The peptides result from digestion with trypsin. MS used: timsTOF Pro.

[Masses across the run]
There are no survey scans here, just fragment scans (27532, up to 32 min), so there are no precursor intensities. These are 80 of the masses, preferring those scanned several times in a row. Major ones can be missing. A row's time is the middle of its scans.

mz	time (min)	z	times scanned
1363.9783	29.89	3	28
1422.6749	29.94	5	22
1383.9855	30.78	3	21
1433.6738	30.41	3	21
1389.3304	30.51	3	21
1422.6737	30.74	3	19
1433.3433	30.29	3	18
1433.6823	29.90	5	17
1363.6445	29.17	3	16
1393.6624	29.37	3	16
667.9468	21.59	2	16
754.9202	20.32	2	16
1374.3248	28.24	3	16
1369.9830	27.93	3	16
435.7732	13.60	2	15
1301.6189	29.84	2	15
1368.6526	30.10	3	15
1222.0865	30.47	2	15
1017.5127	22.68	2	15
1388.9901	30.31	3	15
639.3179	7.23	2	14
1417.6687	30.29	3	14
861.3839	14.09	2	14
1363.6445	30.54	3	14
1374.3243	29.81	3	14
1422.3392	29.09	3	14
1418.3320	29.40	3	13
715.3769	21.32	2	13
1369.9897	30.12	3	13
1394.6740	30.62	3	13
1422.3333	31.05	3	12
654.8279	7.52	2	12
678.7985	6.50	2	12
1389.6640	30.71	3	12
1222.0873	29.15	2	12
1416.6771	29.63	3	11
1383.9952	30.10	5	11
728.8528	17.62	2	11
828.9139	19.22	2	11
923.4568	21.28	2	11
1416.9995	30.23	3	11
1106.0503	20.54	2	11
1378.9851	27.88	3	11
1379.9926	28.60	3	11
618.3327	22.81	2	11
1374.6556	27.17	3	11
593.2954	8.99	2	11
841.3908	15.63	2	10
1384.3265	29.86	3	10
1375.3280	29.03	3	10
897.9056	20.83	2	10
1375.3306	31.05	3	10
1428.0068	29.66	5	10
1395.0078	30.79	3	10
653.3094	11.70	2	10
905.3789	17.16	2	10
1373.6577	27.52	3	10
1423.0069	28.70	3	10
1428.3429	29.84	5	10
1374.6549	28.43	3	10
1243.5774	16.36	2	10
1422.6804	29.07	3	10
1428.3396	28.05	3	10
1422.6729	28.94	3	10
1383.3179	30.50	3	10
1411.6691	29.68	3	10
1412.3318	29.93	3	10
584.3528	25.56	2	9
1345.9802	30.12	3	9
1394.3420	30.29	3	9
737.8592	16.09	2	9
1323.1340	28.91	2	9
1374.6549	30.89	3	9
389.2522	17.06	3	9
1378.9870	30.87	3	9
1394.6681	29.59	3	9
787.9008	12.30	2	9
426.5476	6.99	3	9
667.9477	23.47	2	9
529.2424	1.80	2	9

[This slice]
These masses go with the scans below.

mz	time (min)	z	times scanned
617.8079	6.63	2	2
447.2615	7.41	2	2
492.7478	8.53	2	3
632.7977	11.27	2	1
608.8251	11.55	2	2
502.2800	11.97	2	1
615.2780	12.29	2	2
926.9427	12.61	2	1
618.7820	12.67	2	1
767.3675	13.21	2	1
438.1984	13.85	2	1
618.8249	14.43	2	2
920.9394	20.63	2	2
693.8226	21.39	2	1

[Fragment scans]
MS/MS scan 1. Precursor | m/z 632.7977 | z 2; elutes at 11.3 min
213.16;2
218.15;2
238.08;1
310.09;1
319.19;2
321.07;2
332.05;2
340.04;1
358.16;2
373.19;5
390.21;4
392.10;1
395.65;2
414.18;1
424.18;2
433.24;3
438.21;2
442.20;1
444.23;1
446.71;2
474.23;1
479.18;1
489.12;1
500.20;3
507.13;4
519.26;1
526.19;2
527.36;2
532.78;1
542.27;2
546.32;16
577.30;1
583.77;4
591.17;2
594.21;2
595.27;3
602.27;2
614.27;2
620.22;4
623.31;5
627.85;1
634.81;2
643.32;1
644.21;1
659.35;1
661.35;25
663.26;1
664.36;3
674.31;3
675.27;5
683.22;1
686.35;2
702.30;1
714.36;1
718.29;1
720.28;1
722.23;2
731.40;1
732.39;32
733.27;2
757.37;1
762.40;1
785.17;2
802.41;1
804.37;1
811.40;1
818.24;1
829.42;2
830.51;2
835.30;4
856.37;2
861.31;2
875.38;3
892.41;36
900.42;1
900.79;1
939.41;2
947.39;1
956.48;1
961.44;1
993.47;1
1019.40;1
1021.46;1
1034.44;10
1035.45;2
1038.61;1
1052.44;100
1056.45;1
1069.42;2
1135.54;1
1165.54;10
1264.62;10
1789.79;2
Call: VIC(cam)C(cam)ADINTAK
Assignment confidence: high
Peaks accounted for: 1052.44 (y9); 892.41 (y8); 732.39 (y7); 661.35 (y6); 546.32 (y5); 1165.54 (y10); 1034.44 (y9-H2O); 373.19 (b3); 507.13 (int. C(cam)C(cam)AD); 875.38 (y8-NH3); 433.24 (y4); 218.15 (y2); 438.21 (y8-NH3^2+); 446.71 (y8^2+); 319.19 (y3); 213.16 (b2); 321.07 (int. C(cam)C(cam)); 392.10 (int. C(cam)C(cam)A); 714.36 (y7-H2O)

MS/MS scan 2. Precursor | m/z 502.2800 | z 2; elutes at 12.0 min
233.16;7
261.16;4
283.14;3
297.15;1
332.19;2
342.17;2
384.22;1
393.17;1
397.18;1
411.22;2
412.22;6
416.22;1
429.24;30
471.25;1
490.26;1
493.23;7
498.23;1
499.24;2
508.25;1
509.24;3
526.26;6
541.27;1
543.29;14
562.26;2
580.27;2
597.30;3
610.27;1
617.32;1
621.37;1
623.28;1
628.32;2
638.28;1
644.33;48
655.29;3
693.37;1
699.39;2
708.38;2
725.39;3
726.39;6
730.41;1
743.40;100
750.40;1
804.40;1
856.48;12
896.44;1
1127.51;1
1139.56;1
Call: FIVTNPNAK
Assignment confidence: high
Peaks accounted for: 743.40 (y7); 644.33 (y6); 429.24 (y4); 543.29 (y5); 856.48 (y8); 233.16 (a2); 412.22 (y4-NH3); 526.26 (y5-NH3); 261.16 (b2); 283.14 (int. PNA); 725.39 (y7-H2O); 332.19 (y3); 397.18 (int. NPNA)

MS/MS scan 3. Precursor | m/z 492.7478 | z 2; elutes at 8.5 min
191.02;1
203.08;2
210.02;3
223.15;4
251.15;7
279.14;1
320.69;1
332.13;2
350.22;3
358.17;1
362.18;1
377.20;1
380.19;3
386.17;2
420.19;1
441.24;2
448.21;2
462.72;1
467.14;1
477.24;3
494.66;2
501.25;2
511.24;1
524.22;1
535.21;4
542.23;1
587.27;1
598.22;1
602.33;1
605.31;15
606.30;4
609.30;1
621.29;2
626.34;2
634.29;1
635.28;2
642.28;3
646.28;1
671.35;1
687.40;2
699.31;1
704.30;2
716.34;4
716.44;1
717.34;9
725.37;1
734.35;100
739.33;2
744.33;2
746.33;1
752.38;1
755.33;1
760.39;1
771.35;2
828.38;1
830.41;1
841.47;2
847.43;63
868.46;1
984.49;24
Call: HIEEVMAR
Assignment confidence: high
Peaks accounted for: 734.35 (y6); 847.43 (y7); 984.49 (parent); 605.31 (y5); 251.15 (b2); 716.34 (y6-H2O); 223.15 (a2); 380.19 (b3); 203.08 (int. MA); 739.33 (b6); 830.41 (y7-NH3); 377.20 (y3); 362.18 (b3-H2O)

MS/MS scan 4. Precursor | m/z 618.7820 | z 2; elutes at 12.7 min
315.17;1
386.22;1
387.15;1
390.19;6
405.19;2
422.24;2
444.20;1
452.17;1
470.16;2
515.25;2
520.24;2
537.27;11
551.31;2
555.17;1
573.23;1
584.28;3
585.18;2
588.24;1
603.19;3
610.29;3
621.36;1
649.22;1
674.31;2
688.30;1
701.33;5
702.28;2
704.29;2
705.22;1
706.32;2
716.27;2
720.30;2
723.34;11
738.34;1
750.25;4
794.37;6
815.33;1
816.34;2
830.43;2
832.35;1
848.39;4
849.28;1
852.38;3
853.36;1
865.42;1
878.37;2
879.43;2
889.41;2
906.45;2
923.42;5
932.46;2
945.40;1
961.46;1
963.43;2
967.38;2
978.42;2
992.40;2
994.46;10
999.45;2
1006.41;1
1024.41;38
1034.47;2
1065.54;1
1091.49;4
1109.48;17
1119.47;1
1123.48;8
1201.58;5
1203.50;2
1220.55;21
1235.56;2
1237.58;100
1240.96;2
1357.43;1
Call: IVGDDEADFKQ
Assignment confidence: fairly high
Peaks accounted for: 1024.41 (y9); 537.27 (y4); 1123.48 (y10); 852.38 (y7); 610.29 (parent-NH3^2+); 422.24 (y3); 967.38 (y8); 520.24 (y4-NH3); 815.33 (b8); 387.15 (int. VGDD); 1006.41 (y9-H2O)

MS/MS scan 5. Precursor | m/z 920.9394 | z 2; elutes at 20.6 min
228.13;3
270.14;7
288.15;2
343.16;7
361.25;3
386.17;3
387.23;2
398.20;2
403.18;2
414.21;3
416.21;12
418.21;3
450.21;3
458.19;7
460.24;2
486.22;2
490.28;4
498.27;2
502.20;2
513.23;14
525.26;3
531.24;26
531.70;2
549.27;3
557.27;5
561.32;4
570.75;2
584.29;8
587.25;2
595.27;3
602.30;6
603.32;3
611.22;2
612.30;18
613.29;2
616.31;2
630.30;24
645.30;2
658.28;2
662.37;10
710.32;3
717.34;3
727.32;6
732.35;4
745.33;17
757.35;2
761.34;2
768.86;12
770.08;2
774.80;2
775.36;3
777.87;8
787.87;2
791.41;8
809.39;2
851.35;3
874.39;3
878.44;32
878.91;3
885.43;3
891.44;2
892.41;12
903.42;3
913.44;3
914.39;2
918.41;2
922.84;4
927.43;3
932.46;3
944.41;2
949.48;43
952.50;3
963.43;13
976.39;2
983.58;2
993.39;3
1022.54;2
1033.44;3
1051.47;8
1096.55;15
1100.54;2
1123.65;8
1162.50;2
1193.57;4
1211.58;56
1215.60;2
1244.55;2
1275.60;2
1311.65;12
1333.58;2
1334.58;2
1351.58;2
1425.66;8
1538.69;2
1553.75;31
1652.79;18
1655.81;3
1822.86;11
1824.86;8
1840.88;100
Call: STVQDVDFASETAELTK
Assignment confidence: high
Peaks accounted for: 1840.88 (parent); 1211.58 (y11); 949.48 (y9); 878.44 (y8); 1553.75 (y14); 531.24 (b5); 630.30 (b6); 612.30 (b6-H2O); 1652.79 (y15); 745.33 (b7); 1096.55 (y10); 513.23 (b5-H2O); 963.43 (b9); 416.21 (b4); 892.41 (b8); 768.86 (y14-NH3^2+); 662.37 (y6); 791.41 (y7); 1425.66 (y13); 343.16 (int. VQD); 270.14 (b3-H2O); 458.19 (int. QDVD); 727.32 (b7-H2O); 561.32 (y5); 1193.57 (y11-H2O); 490.28 (y4); 1033.44 (b10-NH3); 874.39 (b8-H2O); 228.13 (int. VQ); 361.25 (y3); 932.46 (y9-NH3); 288.15 (b3); 613.29 (b6-NH3); 1334.58 (b13-NH3); 1162.50 (b11-NH3); 1333.58 (b13-H2O); 398.20 (b4-H2O); 1351.58 (b13)

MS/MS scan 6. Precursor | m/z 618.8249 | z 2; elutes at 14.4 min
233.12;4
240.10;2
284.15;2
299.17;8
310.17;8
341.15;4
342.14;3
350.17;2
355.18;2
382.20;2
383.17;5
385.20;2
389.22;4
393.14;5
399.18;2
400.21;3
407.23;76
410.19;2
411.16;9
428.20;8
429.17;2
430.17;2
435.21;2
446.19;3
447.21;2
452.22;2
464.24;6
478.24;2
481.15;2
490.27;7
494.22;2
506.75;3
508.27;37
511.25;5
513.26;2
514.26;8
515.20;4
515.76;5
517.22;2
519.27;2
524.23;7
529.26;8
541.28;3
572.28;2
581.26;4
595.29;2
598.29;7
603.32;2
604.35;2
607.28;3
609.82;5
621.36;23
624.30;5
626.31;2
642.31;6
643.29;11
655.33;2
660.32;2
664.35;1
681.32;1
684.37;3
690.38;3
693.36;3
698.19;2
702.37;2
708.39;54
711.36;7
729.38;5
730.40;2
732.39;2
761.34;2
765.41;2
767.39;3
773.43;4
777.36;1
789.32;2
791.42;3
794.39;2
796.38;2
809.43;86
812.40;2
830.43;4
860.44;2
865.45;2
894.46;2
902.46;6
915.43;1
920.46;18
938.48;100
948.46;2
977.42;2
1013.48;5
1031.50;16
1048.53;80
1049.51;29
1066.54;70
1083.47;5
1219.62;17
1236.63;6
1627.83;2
Call: GLQETSLTPYK
Assignment confidence: high
Peaks accounted for: 938.48 (y8); 809.43 (y7); 1048.53 (y9-H2O); 407.23 (y3); 1066.54 (y9); 708.39 (y6); 508.27 (y4); 1049.51 (y9-NH3); 621.36 (y5); 920.46 (y8-H2O); 299.17 (b3); 310.17 (y2); 529.26 (b5); 598.29 (b6-H2O); 711.36 (b7-H2O); 490.27 (y4-H2O); 511.25 (b5-H2O); 729.38 (b7); 609.82 (parent-H2O^2+); 830.43 (b8); 389.22 (y3-H2O); 690.38 (y6-H2O); 791.42 (y7-H2O); 446.19 (int. QETS); 812.40 (b8-H2O)

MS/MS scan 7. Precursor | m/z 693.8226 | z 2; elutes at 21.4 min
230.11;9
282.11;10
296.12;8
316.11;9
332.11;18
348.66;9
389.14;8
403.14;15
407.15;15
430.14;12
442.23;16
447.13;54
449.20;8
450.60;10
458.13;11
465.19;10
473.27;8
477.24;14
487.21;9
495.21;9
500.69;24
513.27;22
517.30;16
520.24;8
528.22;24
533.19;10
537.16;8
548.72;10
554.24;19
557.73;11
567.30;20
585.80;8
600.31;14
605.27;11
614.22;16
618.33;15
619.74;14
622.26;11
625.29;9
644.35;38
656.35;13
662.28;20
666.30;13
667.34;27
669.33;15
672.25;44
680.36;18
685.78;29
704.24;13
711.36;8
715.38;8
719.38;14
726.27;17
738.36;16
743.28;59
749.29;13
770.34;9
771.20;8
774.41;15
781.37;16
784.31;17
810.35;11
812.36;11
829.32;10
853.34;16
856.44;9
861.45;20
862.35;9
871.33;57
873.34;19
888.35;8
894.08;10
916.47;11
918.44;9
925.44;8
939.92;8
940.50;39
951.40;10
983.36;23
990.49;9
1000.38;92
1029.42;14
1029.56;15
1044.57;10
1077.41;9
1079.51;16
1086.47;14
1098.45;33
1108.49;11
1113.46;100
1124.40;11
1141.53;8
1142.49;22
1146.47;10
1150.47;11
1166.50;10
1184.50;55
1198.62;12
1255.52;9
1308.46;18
Call: SEDDPQAQELAAL
Assignment confidence: high
Peaks accounted for: 1113.46 (b10); 1000.38 (b9); 743.28 (b7); 871.33 (b8); 1184.50 (b11); 447.13 (b4); 672.25 (b6); 940.50 (y9); 667.34 (int. PQAQEL); 983.36 (b9-NH3); 332.11 (b3); 1166.50 (b11-H2O)

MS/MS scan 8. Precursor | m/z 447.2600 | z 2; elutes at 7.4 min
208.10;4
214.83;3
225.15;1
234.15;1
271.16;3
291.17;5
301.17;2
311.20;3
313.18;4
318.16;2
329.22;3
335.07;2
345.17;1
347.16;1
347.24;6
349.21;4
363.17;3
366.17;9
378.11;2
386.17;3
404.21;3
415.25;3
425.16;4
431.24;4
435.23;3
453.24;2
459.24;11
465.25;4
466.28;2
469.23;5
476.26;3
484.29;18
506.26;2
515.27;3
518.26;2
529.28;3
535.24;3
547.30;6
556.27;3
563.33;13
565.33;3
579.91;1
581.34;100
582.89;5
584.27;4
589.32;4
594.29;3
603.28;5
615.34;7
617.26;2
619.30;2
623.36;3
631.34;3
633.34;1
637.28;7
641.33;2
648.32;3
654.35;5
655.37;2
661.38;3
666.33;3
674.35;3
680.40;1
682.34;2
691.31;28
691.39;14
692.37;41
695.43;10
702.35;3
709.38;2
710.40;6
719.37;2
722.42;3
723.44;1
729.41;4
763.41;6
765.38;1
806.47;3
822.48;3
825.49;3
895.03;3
Call: ALQPHISK
Assignment confidence: fairly high
Peaks accounted for: 581.34 (y5); 692.37 (y6-NH3); 484.29 (y4); 691.39 (y6-H2O); 563.33 (y5-H2O); 547.30 (b5); 291.17 (y5^2+); 729.41 (b7-H2O); 313.18 (b3); 476.26 (int. LQPH); 529.28 (b5-H2O); 822.48 (y7); 435.23 (int. PHIS); 329.22 (y3-H2O); 466.28 (y4-H2O); 234.15 (y2)

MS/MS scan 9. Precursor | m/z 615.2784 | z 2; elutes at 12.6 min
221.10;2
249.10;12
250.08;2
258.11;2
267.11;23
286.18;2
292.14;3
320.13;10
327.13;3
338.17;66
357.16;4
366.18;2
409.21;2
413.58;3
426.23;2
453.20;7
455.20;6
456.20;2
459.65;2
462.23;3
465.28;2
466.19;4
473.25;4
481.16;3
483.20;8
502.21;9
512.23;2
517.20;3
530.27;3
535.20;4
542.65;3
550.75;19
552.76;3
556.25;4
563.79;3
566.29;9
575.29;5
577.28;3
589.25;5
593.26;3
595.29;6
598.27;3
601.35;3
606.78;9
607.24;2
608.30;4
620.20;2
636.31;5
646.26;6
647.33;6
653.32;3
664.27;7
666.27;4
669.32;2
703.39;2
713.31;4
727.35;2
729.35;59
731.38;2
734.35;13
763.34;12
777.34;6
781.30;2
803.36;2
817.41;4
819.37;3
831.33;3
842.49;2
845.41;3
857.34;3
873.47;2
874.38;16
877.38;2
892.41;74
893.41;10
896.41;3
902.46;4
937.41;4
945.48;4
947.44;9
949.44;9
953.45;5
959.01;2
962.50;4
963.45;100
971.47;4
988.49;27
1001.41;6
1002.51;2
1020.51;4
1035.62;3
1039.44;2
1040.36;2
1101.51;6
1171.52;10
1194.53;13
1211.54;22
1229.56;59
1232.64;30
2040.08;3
Call: EHAYYIDYR
Assignment confidence: high
Peaks accounted for: 963.45 (y7); 892.41 (y6); 729.35 (y5); 1229.56 (parent); 267.11 (b2); 550.75 (y8^2+); 874.38 (b7-H2O); 249.10 (b2-H2O); 320.13 (b3-H2O); 566.29 (y4); 606.78 (parent-NH3^2+); 483.20 (b4-H2O); 664.27 (b5); 453.20 (y3); 646.26 (b5-H2O); 777.34 (b6); 327.13 (int. YY)

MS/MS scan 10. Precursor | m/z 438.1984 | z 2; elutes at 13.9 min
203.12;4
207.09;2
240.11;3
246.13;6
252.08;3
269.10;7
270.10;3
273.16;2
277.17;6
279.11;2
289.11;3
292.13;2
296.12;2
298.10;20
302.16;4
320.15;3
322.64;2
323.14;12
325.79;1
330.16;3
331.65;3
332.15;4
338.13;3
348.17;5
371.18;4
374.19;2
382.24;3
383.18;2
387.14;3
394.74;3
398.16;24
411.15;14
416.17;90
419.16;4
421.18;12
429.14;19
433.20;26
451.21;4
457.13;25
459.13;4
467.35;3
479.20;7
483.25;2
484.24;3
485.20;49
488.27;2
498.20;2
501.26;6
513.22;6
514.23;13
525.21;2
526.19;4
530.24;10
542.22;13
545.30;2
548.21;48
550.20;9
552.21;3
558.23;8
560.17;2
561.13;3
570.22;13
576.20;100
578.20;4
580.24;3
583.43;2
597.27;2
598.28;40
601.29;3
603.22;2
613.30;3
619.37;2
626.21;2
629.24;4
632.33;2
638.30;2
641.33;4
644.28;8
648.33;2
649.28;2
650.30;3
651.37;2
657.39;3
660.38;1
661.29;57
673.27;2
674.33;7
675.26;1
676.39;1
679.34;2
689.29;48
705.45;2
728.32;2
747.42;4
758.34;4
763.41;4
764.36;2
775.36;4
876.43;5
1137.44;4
Call: FMHC(cam)LPA
Assignment confidence: fairly high
Peaks accounted for: 576.20 (b4); 416.17 (b3); 661.29 (a5); 548.21 (a4); 689.29 (b5); 398.16 (b3-H2O); 429.14 (int. MHC(cam)); 542.22 (int. MHC(cam)L); 279.11 (b2); 728.32 (y6); 597.27 (y5)

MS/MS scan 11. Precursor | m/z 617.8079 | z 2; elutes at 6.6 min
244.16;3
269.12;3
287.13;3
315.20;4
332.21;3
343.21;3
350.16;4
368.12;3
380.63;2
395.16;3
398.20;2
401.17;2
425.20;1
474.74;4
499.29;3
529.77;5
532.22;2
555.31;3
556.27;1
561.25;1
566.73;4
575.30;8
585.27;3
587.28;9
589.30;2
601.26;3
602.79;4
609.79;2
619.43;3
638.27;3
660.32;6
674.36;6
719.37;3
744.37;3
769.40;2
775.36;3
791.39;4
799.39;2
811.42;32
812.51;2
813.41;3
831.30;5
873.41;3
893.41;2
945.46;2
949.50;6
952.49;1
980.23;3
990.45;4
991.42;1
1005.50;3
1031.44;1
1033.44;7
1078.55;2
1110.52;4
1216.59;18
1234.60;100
Call: GTQHHVTMPAR
Assignment confidence: high
Peaks accounted for: 811.42 (y7); 575.30 (y5); 660.32 (b6); 674.36 (y6); 529.77 (y9-H2O^2+); 474.74 (y8^2+); 287.13 (b3); 343.21 (y3); 269.12 (b3-H2O); 589.30 (y10^2+); 561.25 (b5)

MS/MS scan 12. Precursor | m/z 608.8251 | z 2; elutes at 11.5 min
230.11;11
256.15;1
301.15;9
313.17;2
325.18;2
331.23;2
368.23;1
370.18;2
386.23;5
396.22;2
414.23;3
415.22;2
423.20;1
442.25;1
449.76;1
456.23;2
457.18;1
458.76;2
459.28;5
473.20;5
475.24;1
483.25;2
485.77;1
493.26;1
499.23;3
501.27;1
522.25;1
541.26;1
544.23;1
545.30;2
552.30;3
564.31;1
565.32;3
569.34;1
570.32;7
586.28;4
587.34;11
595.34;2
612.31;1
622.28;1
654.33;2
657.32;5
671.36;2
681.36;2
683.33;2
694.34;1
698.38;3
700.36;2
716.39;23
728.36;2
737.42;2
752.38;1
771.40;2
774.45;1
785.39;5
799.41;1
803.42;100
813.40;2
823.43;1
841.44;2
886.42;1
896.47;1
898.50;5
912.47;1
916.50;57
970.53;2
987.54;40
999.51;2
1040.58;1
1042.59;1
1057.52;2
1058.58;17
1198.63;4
Call: SAAALSEQQLAK
Assignment confidence: high
Peaks accounted for: 803.42 (y7); 916.50 (y8); 987.54 (y9); 716.39 (y6); 1058.58 (y10); 587.34 (y5); 230.11 (b3); 301.15 (b4); 570.32 (y5-NH3); 386.23 (a5); 459.28 (y4); 898.50 (y8-H2O); 414.23 (b5); 698.38 (y6-H2O); 565.32 (y11^2+); 396.22 (b5-H2O); 331.23 (y3); 970.53 (y9-NH3); 999.51 (b10); 458.76 (y8^2+); 483.25 (b6-H2O); 886.42 (b9); 1040.58 (y10-H2O); 612.31 (b7-H2O); 485.77 (y9-NH3^2+); 501.27 (b6)

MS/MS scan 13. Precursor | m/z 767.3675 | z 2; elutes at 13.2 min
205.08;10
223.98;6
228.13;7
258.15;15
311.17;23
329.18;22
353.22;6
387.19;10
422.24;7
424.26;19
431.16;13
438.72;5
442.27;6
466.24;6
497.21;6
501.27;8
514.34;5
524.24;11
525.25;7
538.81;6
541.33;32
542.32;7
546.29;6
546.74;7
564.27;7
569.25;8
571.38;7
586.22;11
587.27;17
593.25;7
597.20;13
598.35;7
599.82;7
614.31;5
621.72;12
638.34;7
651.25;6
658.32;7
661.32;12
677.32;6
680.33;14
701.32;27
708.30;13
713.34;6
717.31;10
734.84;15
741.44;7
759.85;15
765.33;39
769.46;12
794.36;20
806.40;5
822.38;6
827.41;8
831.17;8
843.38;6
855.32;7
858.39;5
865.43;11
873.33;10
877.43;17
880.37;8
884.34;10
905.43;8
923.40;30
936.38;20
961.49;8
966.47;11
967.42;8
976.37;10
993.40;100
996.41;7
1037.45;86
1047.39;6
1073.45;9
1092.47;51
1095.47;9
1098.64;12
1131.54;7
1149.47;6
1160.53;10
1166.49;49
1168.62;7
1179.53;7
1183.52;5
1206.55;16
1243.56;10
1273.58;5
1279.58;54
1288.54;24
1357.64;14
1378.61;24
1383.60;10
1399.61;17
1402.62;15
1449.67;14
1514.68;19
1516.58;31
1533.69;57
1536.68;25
Call: NITLVGGNGDGQTC(cam)K
Assignment confidence: high
Peaks accounted for: 993.40 (y10); 1092.47 (y11); 765.33 (y7); 541.33 (b5); 311.17 (b3-H2O); 329.18 (b3); 936.38 (y9); 424.26 (b4-H2O); 708.30 (y6); 976.37 (y10-NH3); 228.13 (b2); 638.34 (b7-NH3); 546.74 (y11^2+); 598.35 (b6); 497.21 (y10^2+); 442.27 (b4)

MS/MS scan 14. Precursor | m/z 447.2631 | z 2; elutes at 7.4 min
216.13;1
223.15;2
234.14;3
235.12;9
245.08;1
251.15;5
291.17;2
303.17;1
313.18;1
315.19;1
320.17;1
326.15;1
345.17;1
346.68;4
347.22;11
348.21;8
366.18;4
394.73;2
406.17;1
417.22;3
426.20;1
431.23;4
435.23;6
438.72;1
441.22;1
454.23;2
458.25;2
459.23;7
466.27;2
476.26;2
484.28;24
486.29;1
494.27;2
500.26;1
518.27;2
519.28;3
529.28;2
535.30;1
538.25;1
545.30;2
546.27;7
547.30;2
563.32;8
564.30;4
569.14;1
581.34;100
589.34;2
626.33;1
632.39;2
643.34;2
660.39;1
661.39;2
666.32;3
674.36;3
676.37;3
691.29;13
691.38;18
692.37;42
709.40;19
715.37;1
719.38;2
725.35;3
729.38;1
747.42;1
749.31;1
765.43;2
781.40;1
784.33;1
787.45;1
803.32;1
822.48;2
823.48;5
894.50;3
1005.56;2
Same precursor as scan 8 and at about the same time. Recurring here: scan 8's b3, b5, y2, y4, y5, y5^2+ and y7.
Call: ALQPHISK
Assignment confidence: high
Peaks accounted for: 581.34 (y5); 692.37 (y6-NH3); 484.28 (y4); 709.40 (y6); 691.38 (y6-H2O); 235.12 (int. PH); 563.32 (y5-H2O); 435.23 (int. PHIS); 251.15 (int. HI); 564.30 (y5-NH3); 346.68 (y6-NH3^2+); 234.14 (y2); 291.17 (y5^2+); 547.30 (b5); 822.48 (y7); 223.15 (int. HI-CO); 466.27 (y4-H2O); 529.28 (b5-H2O); 632.39 (a6); 643.34 (b6-NH3); 476.26 (int. LQPH); 313.18 (b3); 216.13 (y2-H2O); 747.42 (b7); 660.39 (b6)

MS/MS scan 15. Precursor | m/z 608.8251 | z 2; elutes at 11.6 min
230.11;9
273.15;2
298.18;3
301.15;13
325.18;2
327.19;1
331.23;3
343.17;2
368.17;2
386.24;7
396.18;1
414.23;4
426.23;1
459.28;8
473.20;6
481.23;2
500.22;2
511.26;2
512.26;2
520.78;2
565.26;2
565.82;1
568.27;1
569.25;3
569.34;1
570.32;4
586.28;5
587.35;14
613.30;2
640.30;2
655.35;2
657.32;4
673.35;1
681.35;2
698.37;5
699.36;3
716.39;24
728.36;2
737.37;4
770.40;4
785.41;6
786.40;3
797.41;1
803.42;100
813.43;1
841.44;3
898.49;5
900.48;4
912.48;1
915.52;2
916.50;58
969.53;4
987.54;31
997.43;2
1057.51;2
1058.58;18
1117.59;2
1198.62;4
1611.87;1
Same precursor as scan 12 and at about the same time. Recurring here: that scan's b4, b5, y5, y6, y7, y8, y9 and y10.
Call: SAAALSEQQLAK
Assignment confidence: high
Peaks accounted for: 803.42 (y7); 916.50 (y8); 987.54 (y9); 716.39 (y6); 1058.58 (y10); 587.35 (y5); 301.15 (b4); 230.11 (b3); 386.24 (a5); 785.41 (y7-H2O); 473.20 (int. SEQQ); 898.49 (y8-H2O); 969.53 (y9-H2O); 570.32 (y5-NH3); 414.23 (b5); 786.40 (y7-NH3); 699.36 (y6-NH3); 520.78 (y10-H2O^2+); 273.15 (a4)

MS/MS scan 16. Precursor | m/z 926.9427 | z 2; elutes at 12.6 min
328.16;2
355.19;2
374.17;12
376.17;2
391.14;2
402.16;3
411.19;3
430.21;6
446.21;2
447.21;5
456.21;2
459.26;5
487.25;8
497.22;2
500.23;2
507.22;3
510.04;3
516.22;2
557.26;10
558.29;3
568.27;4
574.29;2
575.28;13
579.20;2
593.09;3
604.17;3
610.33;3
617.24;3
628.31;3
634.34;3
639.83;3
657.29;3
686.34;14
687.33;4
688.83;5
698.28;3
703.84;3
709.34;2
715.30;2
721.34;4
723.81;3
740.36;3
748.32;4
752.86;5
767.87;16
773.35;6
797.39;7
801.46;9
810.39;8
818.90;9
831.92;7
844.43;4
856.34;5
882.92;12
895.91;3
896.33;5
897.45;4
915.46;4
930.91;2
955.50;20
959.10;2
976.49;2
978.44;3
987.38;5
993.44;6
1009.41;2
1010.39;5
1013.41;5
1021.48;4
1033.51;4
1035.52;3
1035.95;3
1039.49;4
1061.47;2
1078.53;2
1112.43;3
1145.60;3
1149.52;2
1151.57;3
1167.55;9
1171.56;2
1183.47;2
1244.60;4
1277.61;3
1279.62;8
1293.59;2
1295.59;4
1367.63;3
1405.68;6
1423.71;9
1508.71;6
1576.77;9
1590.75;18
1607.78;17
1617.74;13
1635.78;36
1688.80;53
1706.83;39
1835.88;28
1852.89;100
Call: LMEIAQQQHAQQQTAGA
Assignment confidence: high
Peaks accounted for: 1852.89 (parent); 1688.80 (b15-H2O); 1706.83 (b15); 1635.78 (b14); 1590.75 (y15-H2O); 1607.78 (a14); 767.87 (b13^2+); 686.34 (b6); 1617.74 (b14-H2O); 575.28 (y6); 374.17 (b3); 557.26 (y6-H2O); 1167.55 (y11); 487.25 (b4); 797.39 (b7-NH3); 447.21 (y5); 459.26 (a4); 1021.48 (y10-H2O); 1039.49 (y10); 1295.59 (y12); 1277.61 (y12-H2O); 740.36 (y14^2+); 639.83 (b11^2+); 703.84 (b12^2+); 558.29 (b5); 1149.52 (y11-H2O); 328.16 (int. AQQ)

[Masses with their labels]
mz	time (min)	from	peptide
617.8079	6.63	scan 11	GTQHHVTMPAR
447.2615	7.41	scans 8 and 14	ALQPHISK
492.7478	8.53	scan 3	HIEEVMAR
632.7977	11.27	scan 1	VIC(cam)C(cam)ADINTAK
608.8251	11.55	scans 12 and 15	SAAALSEQQLAK
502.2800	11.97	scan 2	FIVTNPNAK
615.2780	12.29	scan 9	EHAYYIDYR
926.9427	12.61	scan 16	LMEIAQQQHAQQQTAGA
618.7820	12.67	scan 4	IVGDDEADFKQ
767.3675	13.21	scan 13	NITLVGGNGDGQTC(cam)K
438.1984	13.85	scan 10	FMHC(cam)LPA
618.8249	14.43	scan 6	GLQETSLTPYK
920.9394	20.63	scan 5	STVQDVDFASETAELTK
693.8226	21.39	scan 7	SEDDPQAQELAAL